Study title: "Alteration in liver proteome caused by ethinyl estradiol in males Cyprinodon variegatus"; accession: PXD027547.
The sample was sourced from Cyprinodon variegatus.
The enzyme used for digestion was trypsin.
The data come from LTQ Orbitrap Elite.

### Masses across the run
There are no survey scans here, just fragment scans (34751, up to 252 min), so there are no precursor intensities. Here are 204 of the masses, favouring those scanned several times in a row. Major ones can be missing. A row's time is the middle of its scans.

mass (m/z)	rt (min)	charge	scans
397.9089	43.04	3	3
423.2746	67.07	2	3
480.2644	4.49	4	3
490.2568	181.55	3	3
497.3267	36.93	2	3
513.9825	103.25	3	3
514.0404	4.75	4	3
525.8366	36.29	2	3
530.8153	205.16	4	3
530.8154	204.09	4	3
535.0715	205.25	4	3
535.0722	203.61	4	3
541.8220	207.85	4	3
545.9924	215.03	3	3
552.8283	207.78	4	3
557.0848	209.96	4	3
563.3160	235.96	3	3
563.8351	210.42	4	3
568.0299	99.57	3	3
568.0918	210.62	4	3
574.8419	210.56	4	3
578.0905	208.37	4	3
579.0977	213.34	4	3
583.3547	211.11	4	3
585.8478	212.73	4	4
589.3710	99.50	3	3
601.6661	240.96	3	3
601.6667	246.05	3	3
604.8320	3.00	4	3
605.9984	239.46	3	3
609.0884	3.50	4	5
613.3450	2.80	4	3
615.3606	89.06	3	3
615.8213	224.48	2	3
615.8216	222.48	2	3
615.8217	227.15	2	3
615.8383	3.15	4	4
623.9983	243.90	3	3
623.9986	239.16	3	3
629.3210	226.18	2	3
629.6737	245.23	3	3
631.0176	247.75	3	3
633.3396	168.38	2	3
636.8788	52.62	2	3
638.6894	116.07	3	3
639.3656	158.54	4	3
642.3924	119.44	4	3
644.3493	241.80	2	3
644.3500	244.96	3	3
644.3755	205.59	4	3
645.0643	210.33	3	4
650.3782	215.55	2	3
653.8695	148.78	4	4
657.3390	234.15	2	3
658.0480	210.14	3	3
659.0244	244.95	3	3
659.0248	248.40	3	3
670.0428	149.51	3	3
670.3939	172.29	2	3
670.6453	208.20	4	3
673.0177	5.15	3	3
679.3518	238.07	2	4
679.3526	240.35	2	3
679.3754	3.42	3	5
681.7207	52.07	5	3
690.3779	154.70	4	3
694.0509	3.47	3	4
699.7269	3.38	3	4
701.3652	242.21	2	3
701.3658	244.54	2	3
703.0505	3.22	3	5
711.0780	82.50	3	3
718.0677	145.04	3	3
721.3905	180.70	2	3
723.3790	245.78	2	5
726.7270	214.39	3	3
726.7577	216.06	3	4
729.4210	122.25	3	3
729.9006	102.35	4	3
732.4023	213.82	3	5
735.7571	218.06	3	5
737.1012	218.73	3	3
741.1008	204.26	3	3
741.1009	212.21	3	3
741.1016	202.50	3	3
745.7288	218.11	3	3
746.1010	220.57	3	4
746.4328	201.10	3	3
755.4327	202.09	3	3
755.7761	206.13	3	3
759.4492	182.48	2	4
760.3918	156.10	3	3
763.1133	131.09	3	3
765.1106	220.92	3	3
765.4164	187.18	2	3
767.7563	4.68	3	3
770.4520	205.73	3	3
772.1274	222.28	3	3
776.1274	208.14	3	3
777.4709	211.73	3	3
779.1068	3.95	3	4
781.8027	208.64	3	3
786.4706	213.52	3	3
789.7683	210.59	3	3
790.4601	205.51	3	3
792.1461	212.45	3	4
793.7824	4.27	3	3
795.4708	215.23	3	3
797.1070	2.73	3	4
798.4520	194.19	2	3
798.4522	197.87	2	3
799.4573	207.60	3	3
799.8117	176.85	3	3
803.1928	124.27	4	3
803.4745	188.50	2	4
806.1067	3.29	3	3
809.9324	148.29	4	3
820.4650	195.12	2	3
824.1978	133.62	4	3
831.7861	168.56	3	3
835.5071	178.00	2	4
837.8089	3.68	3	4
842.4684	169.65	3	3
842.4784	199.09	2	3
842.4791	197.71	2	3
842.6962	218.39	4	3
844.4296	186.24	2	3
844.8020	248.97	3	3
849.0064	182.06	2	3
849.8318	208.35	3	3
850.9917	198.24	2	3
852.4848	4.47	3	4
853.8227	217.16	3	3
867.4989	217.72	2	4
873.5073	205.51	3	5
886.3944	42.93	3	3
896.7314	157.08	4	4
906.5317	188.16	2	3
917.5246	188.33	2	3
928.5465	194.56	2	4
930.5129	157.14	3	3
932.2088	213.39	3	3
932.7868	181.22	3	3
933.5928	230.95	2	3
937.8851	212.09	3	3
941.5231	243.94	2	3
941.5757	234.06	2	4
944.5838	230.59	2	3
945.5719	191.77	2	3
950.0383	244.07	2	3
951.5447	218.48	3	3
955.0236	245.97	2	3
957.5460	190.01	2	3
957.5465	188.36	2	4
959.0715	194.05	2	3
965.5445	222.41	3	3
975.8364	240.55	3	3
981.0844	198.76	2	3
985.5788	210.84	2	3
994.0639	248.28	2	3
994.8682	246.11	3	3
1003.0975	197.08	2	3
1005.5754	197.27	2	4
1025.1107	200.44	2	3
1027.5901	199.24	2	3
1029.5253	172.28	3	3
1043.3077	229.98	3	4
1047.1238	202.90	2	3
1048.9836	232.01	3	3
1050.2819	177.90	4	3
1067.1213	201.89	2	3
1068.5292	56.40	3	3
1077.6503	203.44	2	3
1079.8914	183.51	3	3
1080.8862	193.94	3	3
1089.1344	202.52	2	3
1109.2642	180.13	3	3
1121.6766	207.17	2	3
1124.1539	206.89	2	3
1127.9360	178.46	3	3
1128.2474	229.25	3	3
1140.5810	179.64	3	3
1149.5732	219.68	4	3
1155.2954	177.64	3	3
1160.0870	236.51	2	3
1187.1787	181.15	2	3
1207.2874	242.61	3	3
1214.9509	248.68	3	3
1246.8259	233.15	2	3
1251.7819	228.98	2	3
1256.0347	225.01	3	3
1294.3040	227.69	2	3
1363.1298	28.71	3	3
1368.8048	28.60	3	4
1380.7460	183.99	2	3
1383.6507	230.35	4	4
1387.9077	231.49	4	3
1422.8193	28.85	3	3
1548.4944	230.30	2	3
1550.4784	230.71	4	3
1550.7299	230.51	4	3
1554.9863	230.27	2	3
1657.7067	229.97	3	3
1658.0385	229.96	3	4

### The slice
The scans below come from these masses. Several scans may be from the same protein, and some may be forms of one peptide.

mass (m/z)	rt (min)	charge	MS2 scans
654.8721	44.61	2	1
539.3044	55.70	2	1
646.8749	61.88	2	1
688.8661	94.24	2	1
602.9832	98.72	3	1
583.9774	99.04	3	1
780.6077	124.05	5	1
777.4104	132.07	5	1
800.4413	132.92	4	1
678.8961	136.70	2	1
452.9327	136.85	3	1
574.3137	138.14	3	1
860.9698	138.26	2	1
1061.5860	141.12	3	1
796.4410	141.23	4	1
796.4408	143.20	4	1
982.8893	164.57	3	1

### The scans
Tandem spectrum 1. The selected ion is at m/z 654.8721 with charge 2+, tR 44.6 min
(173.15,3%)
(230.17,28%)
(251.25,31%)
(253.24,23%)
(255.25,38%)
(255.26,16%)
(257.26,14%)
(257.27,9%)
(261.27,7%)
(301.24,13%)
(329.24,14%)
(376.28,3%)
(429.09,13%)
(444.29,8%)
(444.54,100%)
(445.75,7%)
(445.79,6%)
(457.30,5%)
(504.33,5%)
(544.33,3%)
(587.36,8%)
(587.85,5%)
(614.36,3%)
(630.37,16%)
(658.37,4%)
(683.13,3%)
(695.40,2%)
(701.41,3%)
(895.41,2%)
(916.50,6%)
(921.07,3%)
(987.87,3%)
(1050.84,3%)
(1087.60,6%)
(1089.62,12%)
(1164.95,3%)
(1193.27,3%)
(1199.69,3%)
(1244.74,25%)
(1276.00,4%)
Interpretation: [+229.1629]-VQSNM[+15.9949]GAK[+229.1629] [probable, 90%]
Protein: Methylmalonate-semialdehyde/malonate-semialdehyde dehydrogenase [acylating], mitochondrial (A0A3Q2EJU0)
Explained peaks: y1 (376.28), y3 (504.33), b1 (329.24), b2 (457.30), b3 (544.33), b4 (658.37), y5-CH4SO (701.41), y7-CH4SO (916.50), a1 (301.24), a4 (630.37), intact tag (230.17)

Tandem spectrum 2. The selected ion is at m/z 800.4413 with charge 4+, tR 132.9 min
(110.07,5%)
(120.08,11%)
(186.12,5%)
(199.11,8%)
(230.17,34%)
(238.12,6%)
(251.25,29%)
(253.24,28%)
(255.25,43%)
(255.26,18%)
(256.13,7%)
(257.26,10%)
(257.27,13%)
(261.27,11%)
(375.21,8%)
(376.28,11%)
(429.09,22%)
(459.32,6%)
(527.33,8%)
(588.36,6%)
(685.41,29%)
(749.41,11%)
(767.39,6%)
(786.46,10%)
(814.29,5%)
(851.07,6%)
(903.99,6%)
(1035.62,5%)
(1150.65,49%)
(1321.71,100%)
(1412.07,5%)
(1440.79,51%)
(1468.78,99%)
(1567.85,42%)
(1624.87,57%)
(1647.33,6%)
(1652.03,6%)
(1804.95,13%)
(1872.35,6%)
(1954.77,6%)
Interpretation: [+229.1629]-VK[+229.1629]GYEN[+0.9840]GNFVGPTIISNVTPEM[+15.9949]K[+229.1629] [likely, 75%]; or [+229.1629]-VK[+229.1629]GYEN[+0.9840]GNFVGPTIISNVTP[+15.9949]EMK[+229.1629] [unlikely, 10%]
Protein: Methylmalonate-semialdehyde/malonate-semialdehyde dehydrogenase [acylating], mitochondrial (A0A3Q2EJU0)
Explained peaks, assuming the first: y1 (376.28), y4 (749.41), y4++ (375.21), b5 (1035.62), b6 (1150.65), b8 (1321.71), b9 (1468.78), b10 (1567.85), b11 (1624.87), y2-CH4SO (459.32), y3-CH4SO (588.36), y4-CH4SO (685.41), y5-CH4SO (786.46), b13-H2O (1804.95), a9 (1440.79), int(PT) (199.11), int(GPT-H2O) (238.12), int(GPT) (256.13), imm F (120.08), intact tag (230.17)

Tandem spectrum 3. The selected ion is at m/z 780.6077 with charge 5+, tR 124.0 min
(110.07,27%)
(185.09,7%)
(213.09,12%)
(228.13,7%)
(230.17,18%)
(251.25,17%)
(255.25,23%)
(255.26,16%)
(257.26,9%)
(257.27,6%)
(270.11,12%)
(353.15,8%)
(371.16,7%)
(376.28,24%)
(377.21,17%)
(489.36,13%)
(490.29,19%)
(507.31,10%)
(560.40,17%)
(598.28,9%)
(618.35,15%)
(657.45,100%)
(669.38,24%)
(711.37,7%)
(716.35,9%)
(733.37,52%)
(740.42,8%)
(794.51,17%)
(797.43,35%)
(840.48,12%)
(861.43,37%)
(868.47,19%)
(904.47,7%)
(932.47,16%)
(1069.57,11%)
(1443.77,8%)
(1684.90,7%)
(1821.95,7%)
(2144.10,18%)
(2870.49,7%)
Interpretation: [+229.1629]-M[+15.9949]LQDAGAPDGTLNIIHGQHAAVNFIC[+57.0215]DHPAIK[+229.1629] [confident, 99%]
Protein: Methylmalonate-semialdehyde/malonate-semialdehyde dehydrogenase [acylating], mitochondrial (A0A3Q2EJU0)
Explained peaks: y1 (376.28), y2 (489.36), y3 (560.40), y4 (657.45), y5 (794.51), y7 (1069.57), y10 (1443.77), y13 (1684.90), y14 (1821.95), y17 (2144.10), y24 (2870.49), b1 (377.21), b2 (490.29), b3 (618.35), b4 (733.37), b6 (861.43), b7 (932.47), b4-CH4SO (669.38), b4-NH3 (716.35), b5-CH4SO (740.42), b6-CH4SO (797.43), b7-CH4SO (868.47), a7 (904.47), int(PD-CO) (185.09), int(PD) (213.09), int(LN) (228.13), int(PDG) (270.11), int(PDGT) (371.16), int(PDGTLN) (598.28), imm H (110.07), intact tag (230.17)

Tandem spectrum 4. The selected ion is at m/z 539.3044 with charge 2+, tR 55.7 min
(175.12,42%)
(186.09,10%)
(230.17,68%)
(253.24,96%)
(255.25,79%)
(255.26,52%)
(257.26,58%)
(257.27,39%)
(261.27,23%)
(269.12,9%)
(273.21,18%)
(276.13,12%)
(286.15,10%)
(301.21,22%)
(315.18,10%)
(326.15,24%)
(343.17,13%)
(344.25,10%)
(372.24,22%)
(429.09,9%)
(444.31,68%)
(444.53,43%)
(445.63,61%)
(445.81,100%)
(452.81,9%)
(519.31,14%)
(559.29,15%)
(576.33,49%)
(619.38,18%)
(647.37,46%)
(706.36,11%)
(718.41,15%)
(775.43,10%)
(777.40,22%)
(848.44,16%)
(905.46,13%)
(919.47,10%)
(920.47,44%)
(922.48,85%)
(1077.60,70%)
Interpretation: [+229.1629]-AAFGAAGQR [confident, 99%]
Protein: Methylmalonate-semialdehyde/malonate-semialdehyde dehydrogenase [acylating], mitochondrial (A0A3Q2EJU0)
Explained peaks: y1 (175.12), y6 (559.29), y7 (706.36), y8 (777.40), b1 (301.21), b2 (372.24), b3 (519.31), b4 (576.33), b5 (647.37), b6 (718.41), b7 (775.43), y2-NH3 (286.15), y3-NH3 (343.17), a1 (273.21), a2 (344.25), a5 (619.38), prec (1077.60), int(AFG) (276.13), intact tag (230.17)

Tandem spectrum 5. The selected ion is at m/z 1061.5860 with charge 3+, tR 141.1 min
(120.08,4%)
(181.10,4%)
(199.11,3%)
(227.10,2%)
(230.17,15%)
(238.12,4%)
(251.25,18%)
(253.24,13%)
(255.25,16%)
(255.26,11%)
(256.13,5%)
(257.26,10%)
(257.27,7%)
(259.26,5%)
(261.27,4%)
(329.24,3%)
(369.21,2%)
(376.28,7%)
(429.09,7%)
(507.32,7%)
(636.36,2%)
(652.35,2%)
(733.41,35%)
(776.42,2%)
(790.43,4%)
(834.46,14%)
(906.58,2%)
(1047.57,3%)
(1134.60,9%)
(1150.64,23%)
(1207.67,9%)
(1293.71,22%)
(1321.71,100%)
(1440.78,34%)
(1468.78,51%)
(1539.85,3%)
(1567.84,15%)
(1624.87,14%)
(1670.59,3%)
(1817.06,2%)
Interpretation: [+229.1629]-VK[+229.1629]GYEN[+0.9840]GNFVGPTIISNVTPEMK[+229.1629] [confident, 98%]
Protein: Methylmalonate-semialdehyde/malonate-semialdehyde dehydrogenase [acylating], mitochondrial (A0A3Q2EJU0)
Explained peaks: y1 (376.28), y2 (507.32), y3 (636.36), y4 (733.41), y5 (834.46), y7 (1047.57), y8 (1134.60), b1 (329.24), b4 (906.58), b6 (1150.64), b7 (1207.67), b8 (1321.71), b9 (1468.78), b10 (1567.84), b11 (1624.87), b8-H2O++ (652.35), a9 (1440.78), a10 (1539.85), int(PT-H2O) (181.10), int(PT) (199.11), int(PE) (227.10), int(GPT-H2O) (238.12), int(GPT) (256.13), int(GPTI) (369.21), imm F (120.08), intact tag (230.17)

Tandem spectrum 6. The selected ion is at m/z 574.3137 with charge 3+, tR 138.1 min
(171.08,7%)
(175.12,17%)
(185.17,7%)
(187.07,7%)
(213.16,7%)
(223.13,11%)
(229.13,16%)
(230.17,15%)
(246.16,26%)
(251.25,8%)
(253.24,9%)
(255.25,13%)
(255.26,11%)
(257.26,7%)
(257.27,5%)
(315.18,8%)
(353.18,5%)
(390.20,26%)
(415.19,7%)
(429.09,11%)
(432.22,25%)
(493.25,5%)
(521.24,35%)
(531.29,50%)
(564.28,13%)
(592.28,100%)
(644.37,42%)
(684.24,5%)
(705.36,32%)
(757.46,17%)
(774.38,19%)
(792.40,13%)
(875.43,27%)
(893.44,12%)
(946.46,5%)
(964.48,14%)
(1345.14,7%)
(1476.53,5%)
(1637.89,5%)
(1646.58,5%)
Interpretation: [+229.1629]-C[+57.0215]MALSTAILVGEAR [confident, 99%]
Protein: Methylmalonate-semialdehyde/malonate-semialdehyde dehydrogenase [acylating], mitochondrial (A0A3Q2EJU0)
Explained peaks: y1 (175.12), y2 (246.16), y4 (432.22), y5 (531.29), y6 (644.37), y7 (757.46), b1 (390.20), b2 (521.24), b3 (592.28), b4 (705.36), b5 (792.40), b6 (893.44), b7 (964.48), y2-NH3 (229.13), y4-NH3 (415.19), b5-H2O (774.38), b6-H2O (875.43), b7-H2O (946.46), a2 (493.25), a3 (564.28), int(LV-CO) (185.17), int(GE) (187.07), int(LV) (213.16), intact tag (230.17)

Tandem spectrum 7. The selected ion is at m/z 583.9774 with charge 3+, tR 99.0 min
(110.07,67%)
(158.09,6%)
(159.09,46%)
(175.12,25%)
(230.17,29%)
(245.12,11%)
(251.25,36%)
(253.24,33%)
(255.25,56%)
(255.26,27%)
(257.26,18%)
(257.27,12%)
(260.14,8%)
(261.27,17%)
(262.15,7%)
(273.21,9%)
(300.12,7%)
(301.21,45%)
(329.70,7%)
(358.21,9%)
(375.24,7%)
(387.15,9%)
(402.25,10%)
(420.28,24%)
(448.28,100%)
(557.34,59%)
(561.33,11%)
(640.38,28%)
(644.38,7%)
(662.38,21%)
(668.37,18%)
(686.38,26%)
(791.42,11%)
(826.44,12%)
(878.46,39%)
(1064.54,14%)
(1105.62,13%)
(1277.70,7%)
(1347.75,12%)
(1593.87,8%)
Interpretation: [+229.1629]-AFHTWSETSVLSR [confident, 99%]
Protein: Methylmalonate-semialdehyde/malonate-semialdehyde dehydrogenase [acylating], mitochondrial (A0A3Q2EJU0)
Explained peaks: y1 (175.12), y2 (262.15), y3 (375.24), y5 (561.33), y6 (662.38), y7 (791.42), y8 (878.46), y9 (1064.54), b1 (301.21), b2 (448.28), b4 (686.38), y1-NH3 (158.09), y2-NH3 (245.12), y3-NH3 (358.21), b4-H2O (668.37), a1 (273.21), a2 (420.28), a3 (557.34), imm H (110.07), imm W (159.09), intact tag (230.17)

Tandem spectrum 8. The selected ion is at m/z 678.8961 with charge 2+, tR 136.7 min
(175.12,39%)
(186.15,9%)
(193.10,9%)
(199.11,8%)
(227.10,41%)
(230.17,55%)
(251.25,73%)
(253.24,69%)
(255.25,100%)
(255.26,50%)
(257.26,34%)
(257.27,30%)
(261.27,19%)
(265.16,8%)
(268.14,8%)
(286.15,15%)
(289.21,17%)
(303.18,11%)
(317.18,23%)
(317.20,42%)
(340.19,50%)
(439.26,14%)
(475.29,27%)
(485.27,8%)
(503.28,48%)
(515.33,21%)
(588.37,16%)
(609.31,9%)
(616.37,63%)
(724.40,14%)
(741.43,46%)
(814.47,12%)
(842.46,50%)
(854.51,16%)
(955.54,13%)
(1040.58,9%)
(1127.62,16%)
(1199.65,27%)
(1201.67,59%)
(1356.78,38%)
Interpretation: [+229.1629]-SWLPELVQR [confident, 99%]
Protein: Methylmalonate-semialdehyde/malonate-semialdehyde dehydrogenase [acylating], mitochondrial (A0A3Q2EJU0)
Explained peaks: y1 (175.12), y2 (303.18), y4 (515.33), y6 (741.43), y7 (854.51), y8 (1040.58), b1 (317.20), b2 (503.28), b3 (616.37), b5 (842.46), b6 (955.54), y2-NH3 (286.15), y6-NH3 (724.40), b2-H2O (485.27), a1 (289.21), a2 (475.29), a3 (588.37), a5 (814.47), prec (1356.78), int(LPE) (340.19), int(PELV) (439.26), intact tag (230.17)

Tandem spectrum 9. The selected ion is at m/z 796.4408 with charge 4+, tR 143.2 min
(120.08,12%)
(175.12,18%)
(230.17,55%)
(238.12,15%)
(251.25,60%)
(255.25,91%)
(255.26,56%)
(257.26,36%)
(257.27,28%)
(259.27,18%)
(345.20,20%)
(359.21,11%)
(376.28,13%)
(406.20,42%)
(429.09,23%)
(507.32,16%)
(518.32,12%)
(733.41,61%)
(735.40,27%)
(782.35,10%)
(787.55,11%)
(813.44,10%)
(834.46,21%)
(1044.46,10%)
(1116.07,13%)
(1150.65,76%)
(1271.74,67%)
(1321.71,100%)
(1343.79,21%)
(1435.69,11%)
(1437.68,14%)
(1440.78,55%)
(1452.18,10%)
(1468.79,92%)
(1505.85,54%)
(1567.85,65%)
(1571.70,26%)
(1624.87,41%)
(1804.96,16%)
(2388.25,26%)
The same neutral mass as scan 5, in a different charge state, but 2 min later. Recurring here: that scan's b8, b9, b10, b11, y1, y2, y4 and y5.
Interpretation: [+229.1629]-VK[+229.1629]GYEN[+0.9840]GNFVGPTIISNVTPEMK[+229.1629] [probable, 85%]
Protein: Methylmalonate-semialdehyde/malonate-semialdehyde dehydrogenase [acylating], mitochondrial (A0A3Q2EJU0)
Explained peaks: y1 (376.28), y2 (507.32), y4 (733.41), y5 (834.46), b5++ (518.32), b6 (1150.65), b8 (1321.71), b9 (1468.79), b10 (1567.85), b11 (1624.87), b13-H2O (1804.96), a9 (1440.78), imm F (120.08), intact tag (230.17)

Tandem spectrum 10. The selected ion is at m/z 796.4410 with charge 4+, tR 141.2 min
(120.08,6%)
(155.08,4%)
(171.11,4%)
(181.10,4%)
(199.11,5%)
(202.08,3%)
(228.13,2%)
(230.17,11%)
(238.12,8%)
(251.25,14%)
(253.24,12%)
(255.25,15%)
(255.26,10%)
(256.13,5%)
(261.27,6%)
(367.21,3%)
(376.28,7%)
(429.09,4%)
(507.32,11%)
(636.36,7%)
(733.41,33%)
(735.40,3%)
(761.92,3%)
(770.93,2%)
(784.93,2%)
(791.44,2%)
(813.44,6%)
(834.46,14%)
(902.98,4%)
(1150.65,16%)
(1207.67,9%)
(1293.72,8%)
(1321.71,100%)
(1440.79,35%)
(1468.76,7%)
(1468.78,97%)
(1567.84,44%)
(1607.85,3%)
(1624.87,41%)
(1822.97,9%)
Same precursor as scan 9, but 2 min earlier. Recurring here: scan 9's b8, b9, b10, b11, y1, y2, y4 and y5.
Interpretation: [+229.1629]-VK[+229.1629]GYEN[+0.9840]GNFVGPTIISNVTPEMK[+229.1629] [probable, 95%]
Protein: Methylmalonate-semialdehyde/malonate-semialdehyde dehydrogenase [acylating], mitochondrial (A0A3Q2EJU0)
Explained peaks: y1 (376.28), y2 (507.32), y3 (636.36), y4 (733.41), y4++ (367.21), y5 (834.46), b6 (1150.65), b7 (1207.67), b8 (1321.71), b9 (1468.78), b10 (1567.84), b11 (1624.87), b13 (1822.97), y12-H2O++ (770.93), b11-NH3 (1607.85), b13-H2O++ (902.98), a8 (1293.72), a9 (1440.79), int(GP) (155.08), int(PT-CO) (171.11), int(PT-H2O) (181.10), int(PT) (199.11), int(SN) (202.08), int(GPT-H2O) (238.12), int(GPT) (256.13), imm F (120.08), intact tag (230.17)

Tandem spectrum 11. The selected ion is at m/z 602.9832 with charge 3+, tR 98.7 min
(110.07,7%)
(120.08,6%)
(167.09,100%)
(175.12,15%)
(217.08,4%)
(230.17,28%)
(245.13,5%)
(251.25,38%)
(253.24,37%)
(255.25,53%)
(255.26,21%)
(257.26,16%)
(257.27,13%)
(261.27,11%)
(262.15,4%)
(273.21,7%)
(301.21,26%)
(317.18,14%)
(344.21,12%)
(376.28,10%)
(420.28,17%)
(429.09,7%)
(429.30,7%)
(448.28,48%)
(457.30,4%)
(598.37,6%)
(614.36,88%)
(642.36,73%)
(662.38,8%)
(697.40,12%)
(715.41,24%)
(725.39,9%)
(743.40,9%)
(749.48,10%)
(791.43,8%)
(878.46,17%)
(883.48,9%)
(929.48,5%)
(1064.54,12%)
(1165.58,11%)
Against scan 7, the neutral mass is about 57.02 Da heavier. The peaks in common include scan 7's b1, b2, y1, y2, y6, y7, y8 and y9. Moved by the same mass: that scan's b4 to 743.40.
Interpretation: [+229.1629]-AFH[+57.0215]TWSETSVLSR [probable, 90%]
Protein: Methylmalonate-semialdehyde/malonate-semialdehyde dehydrogenase [acylating], mitochondrial (A0A3Q2EJU0)
Explained peaks: y1 (175.12), y2 (262.15), y6 (662.38), y7 (791.43), y8 (878.46), y9 (1064.54), y10 (1165.58), b1 (301.21), b2 (448.28), b3 (642.36), b4 (743.40), b5 (929.48), y2-NH3 (245.13), b4-H2O (725.39), a1 (273.21), a2 (420.28), a3 (614.36), a4 (715.41), int(SE) (217.08), imm H (110.07), imm F (120.08), intact tag (230.17)

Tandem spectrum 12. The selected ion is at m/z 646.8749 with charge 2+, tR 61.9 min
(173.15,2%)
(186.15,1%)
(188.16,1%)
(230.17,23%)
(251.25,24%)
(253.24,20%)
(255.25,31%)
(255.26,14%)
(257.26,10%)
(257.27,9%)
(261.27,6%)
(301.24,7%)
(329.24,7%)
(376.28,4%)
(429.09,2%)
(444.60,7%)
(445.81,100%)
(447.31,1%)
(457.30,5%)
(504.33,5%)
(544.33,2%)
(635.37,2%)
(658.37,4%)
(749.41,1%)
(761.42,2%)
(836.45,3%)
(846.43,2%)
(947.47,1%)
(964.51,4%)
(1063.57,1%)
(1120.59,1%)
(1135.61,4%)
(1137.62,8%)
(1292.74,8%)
Compared with scan 1, this peptide measures about 15.99 Da lighter. Shared peaks include scan 1's b1, b2, b3, b4, y1 and y3.
Interpretation: [+229.1629]-VQSNMGAK[+229.1629] [probable, 90%]
Protein: Methylmalonate-semialdehyde/malonate-semialdehyde dehydrogenase [acylating], mitochondrial (A0A3Q2EJU0)
Explained peaks: y1 (376.28), y2 (447.31), y3 (504.33), y4 (635.37), y5 (749.41), y6 (836.45), y7 (964.51), b1 (329.24), b2 (457.30), b3 (544.33), b4 (658.37), b6 (846.43), y7-NH3 (947.47), a1 (301.24), prec (1292.74), intact tag (230.17)

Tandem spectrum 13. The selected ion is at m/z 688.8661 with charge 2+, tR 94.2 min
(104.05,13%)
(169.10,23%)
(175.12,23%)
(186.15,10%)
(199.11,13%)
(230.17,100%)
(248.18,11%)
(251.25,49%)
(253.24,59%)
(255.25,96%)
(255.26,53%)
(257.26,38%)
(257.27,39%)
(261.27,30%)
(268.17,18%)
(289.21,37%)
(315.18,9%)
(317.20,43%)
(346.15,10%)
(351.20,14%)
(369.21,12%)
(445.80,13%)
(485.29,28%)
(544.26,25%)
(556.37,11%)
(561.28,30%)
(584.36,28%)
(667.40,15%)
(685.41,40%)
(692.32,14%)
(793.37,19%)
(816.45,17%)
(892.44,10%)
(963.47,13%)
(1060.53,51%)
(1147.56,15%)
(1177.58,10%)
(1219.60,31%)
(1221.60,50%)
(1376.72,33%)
Interpretation: [+229.1629]-SPAVTMPTMGR [confident, 99%]
Protein: Methylmalonate-semialdehyde/malonate-semialdehyde dehydrogenase [acylating], mitochondrial (A0A3Q2EJU0)
Explained peaks: y1 (175.12), y5 (561.28), y6 (692.32), y7 (793.37), y8 (892.44), y9 (963.47), y10 (1060.53), b1 (317.20), b3 (485.29), b4 (584.36), b5 (685.41), b6 (816.45), y3-NH3 (346.15), y5-NH3 (544.26), b5-H2O (667.40), a1 (289.21), a4 (556.37), prec (1376.72), int(PAV) (268.17), int(PAVT) (369.21), imm M (104.05), intact tag (230.17)

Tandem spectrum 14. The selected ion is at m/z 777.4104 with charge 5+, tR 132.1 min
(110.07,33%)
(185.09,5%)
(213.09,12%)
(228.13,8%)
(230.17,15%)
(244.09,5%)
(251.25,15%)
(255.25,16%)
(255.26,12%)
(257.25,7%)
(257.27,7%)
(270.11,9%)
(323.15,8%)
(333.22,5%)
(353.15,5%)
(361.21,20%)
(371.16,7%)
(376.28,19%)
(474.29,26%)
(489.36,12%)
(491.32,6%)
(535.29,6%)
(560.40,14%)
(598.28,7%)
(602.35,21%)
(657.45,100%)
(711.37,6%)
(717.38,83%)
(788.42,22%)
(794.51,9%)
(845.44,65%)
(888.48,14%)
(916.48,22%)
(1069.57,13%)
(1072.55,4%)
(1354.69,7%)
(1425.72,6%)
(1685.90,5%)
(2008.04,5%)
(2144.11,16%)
Compared with scan 3, this peptide measures about 15.99 Da lighter. The peaks in common include scan 3's y1, y2, y3, y4, y5, y7 and y17. Moved by the same mass: scan 3's b1 to 361.21, b2 to 474.29, b3 to 602.35, b4 to 717.38, b6 to 845.44.
Interpretation: [+229.1629]-MLQDAGAPDGTLNIIHGQHAAVNFIC[+57.0215]DHPAIK[+229.1629] [probable, 90%]
Protein: Methylmalonate-semialdehyde/malonate-semialdehyde dehydrogenase [acylating], mitochondrial (A0A3Q2EJU0)
Explained peaks: y1 (376.28), y2 (489.36), y3 (560.40), y4 (657.45), y5 (794.51), y7 (1069.57), y7++ (535.29), y17 (2144.11), y17++ (1072.55), b1 (361.21), b2 (474.29), b3 (602.35), b4 (717.38), b5 (788.42), b6 (845.44), b7 (916.48), a1 (333.22), a7 (888.48), int(PD-CO) (185.09), int(PD) (213.09), int(LN) (228.13), int(QD) (244.09), int(PDG) (270.11), int(HGQ) (323.15), int(PDGT) (371.16), int(PDGTLN) (598.28), imm H (110.07), intact tag (230.17)

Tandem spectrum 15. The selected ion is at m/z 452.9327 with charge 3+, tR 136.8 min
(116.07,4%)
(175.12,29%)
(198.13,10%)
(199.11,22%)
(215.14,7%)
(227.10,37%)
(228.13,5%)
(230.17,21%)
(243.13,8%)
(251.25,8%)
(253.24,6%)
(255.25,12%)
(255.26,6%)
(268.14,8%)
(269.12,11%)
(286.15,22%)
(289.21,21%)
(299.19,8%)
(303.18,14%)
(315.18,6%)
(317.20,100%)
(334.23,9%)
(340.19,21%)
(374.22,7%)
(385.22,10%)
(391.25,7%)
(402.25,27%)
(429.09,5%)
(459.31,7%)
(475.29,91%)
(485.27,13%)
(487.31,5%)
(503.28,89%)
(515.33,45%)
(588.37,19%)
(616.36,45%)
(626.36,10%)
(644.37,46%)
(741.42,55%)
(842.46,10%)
Same neutral mass as scan 8, in a different charge state and at about the same time. Recurring here: scan 8's b1, b2, b3, b5, y1, y2, y4 and y6.
Interpretation: [+229.1629]-SWLPELVQR [confident, 99%]
Protein: Methylmalonate-semialdehyde/malonate-semialdehyde dehydrogenase [acylating], mitochondrial (A0A3Q2EJU0)
Explained peaks: y1 (175.12), y2 (303.18), y3 (402.25), y4 (515.33), y5 (644.37), y6 (741.42), b1 (317.20), b2 (503.28), b3 (616.36), b5 (842.46), y2-NH3 (286.15), y3-NH3 (385.22), y5-H2O (626.36), b2-H2O (485.27), a1 (289.21), a2 (475.29), a3 (588.37), int(PE-CO) (199.11), int(EL-CO) (215.14), int(PE) (227.10), int(VQ) (228.13), int(EL) (243.13), int(LPE) (340.19), intact tag (230.17)

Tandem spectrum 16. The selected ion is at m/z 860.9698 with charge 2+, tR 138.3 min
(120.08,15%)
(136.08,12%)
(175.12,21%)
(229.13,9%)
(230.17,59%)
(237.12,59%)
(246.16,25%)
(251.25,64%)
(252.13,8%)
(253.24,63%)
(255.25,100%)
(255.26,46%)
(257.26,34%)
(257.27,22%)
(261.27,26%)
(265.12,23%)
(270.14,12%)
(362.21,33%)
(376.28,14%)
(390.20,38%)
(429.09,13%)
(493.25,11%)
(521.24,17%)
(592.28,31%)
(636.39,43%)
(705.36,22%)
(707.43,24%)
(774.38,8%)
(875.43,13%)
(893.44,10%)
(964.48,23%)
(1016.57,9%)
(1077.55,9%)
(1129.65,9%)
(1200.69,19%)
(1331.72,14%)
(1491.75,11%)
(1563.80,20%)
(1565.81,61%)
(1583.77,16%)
The same neutral mass as scan 6, in a different charge state and at about the same time. Recurring here: that scan's b1, b2, b3, b4, b6, b7, y1 and y2.
Interpretation: [+229.1629]-C[+57.0215]MALSTAILVGEAR [confident, 99%]
Protein: Methylmalonate-semialdehyde/malonate-semialdehyde dehydrogenase [acylating], mitochondrial (A0A3Q2EJU0)
Explained peaks: y1 (175.12), y2 (246.16), y10 (1016.57), y11 (1129.65), y12 (1200.69), y13 (1331.72), b1 (390.20), b2 (521.24), b3 (592.28), b4 (705.36), b6 (893.44), b7 (964.48), b8 (1077.55), y2-NH3 (229.13), b5-H2O (774.38), b6-H2O (875.43), a1 (362.21), a2 (493.25), intact tag (230.17)

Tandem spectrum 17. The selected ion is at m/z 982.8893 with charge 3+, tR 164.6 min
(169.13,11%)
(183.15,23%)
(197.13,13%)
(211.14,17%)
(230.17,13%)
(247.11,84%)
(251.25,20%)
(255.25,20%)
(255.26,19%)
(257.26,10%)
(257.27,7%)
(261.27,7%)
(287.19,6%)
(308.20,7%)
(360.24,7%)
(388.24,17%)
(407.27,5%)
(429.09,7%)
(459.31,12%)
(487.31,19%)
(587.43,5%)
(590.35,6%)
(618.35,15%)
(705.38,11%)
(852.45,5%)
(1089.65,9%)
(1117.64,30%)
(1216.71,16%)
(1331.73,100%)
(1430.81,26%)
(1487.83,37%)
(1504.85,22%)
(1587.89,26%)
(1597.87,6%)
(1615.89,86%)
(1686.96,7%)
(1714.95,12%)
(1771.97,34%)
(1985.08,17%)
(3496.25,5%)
Interpretation: [+229.1629]-K[+229.1629]YTHEVDVGQVGVNVPIPVPLPM [confident, 99%]
Protein: Methylmalonate-semialdehyde/malonate-semialdehyde dehydrogenase [acylating], mitochondrial (A0A3Q2EJU0)
Explained peaks: y2 (247.11), b1 (587.43), b5 (1117.64), b6 (1216.71), b7 (1331.73), b8 (1430.81), b9 (1487.83), b10 (1615.89), b11 (1714.95), b12 (1771.97), b14 (1985.08), b10-H2O (1597.87), a5 (1089.65), a10 (1587.89), a11 (1686.96), int(VP-CO) (169.13), int(PI-CO) (183.15), int(VP) (197.13), int(PI) (211.14), int(PIP) (308.20), int(VPIP) (407.27), intact tag (230.17)

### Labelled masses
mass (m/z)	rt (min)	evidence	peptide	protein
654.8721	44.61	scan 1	[+229.1629]-VQSNM[+15.9949]GAK[+229.1629]	Methylmalonate-semialdehyde/malonate-semialdehyde dehydrogenase [acylating], mitochondrial (A0A3Q2EJU0)
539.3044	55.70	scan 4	[+229.1629]-AAFGAAGQR	Methylmalonate-semialdehyde/malonate-semialdehyde dehydrogenase [acylating], mitochondrial (A0A3Q2EJU0)
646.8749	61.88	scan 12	[+229.1629]-VQSNMGAK[+229.1629]	Methylmalonate-semialdehyde/malonate-semialdehyde dehydrogenase [acylating], mitochondrial (A0A3Q2EJU0)
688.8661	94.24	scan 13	[+229.1629]-SPAVTMPTMGR	Methylmalonate-semialdehyde/malonate-semialdehyde dehydrogenase [acylating], mitochondrial (A0A3Q2EJU0)
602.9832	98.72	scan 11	[+229.1629]-AFH[+57.0215]TWSETSVLSR	Methylmalonate-semialdehyde/malonate-semialdehyde dehydrogenase [acylating], mitochondrial (A0A3Q2EJU0)
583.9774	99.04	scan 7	[+229.1629]-AFHTWSETSVLSR	Methylmalonate-semialdehyde/malonate-semialdehyde dehydrogenase [acylating], mitochondrial (A0A3Q2EJU0)
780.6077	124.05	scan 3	[+229.1629]-M[+15.9949]LQDAGAPDGTLNIIHGQHAAVNFIC[+57.0215]DHPAIK[+229.1629]	Methylmalonate-semialdehyde/malonate-semialdehyde dehydrogenase [acylating], mitochondrial (A0A3Q2EJU0)
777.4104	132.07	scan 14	[+229.1629]-MLQDAGAPDGTLNIIHGQHAAVNFIC[+57.0215]DHPAIK[+229.1629]	Methylmalonate-semialdehyde/malonate-semialdehyde dehydrogenase [acylating], mitochondrial (A0A3Q2EJU0)
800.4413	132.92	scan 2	[+229.1629]-VK[+229.1629]GYEN[+0.9840]GNFVGPTIISNVTPEM[+15.9949]K[+229.1629] (site uncertain)	Methylmalonate-semialdehyde/malonate-semialdehyde dehydrogenase [acylating], mitochondrial (A0A3Q2EJU0)
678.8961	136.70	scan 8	[+229.1629]-SWLPELVQR	Methylmalonate-semialdehyde/malonate-semialdehyde dehydrogenase [acylating], mitochondrial (A0A3Q2EJU0)
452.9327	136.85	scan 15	[+229.1629]-SWLPELVQR	Methylmalonate-semialdehyde/malonate-semialdehyde dehydrogenase [acylating], mitochondrial (A0A3Q2EJU0)
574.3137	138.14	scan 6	[+229.1629]-C[+57.0215]MALSTAILVGEAR	Methylmalonate-semialdehyde/malonate-semialdehyde dehydrogenase [acylating], mitochondrial (A0A3Q2EJU0)
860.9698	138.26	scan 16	[+229.1629]-C[+57.0215]MALSTAILVGEAR	Methylmalonate-semialdehyde/malonate-semialdehyde dehydrogenase [acylating], mitochondrial (A0A3Q2EJU0)
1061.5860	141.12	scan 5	[+229.1629]-VK[+229.1629]GYEN[+0.9840]GNFVGPTIISNVTPEMK[+229.1629]	Methylmalonate-semialdehyde/malonate-semialdehyde dehydrogenase [acylating], mitochondrial (A0A3Q2EJU0)
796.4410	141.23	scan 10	[+229.1629]-VK[+229.1629]GYEN[+0.9840]GNFVGPTIISNVTPEMK[+229.1629]	Methylmalonate-semialdehyde/malonate-semialdehyde dehydrogenase [acylating], mitochondrial (A0A3Q2EJU0)
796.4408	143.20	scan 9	[+229.1629]-VK[+229.1629]GYEN[+0.9840]GNFVGPTIISNVTPEMK[+229.1629]	Methylmalonate-semialdehyde/malonate-semialdehyde dehydrogenase [acylating], mitochondrial (A0A3Q2EJU0)
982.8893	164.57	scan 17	[+229.1629]-K[+229.1629]YTHEVDVGQVGVNVPIPVPLPM	Methylmalonate-semialdehyde/malonate-semialdehyde dehydrogenase [acylating], mitochondrial (A0A3Q2EJU0)

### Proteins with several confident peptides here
- Scans 1, 2, 3, 4, 5, 6, 7, 8, 9, 10, 11, 12, 13, 14, 15, 16 and 17: 9 peptides of Methylmalonate-semialdehyde/malonate-semialdehyde dehydrogenase [acylating], mitochondrial (A0A3Q2EJU0). These scans cover residues 80-92, 215-246, 271-278, 299-330, 381-403, 450-472 and 516-526 of its 526 residues.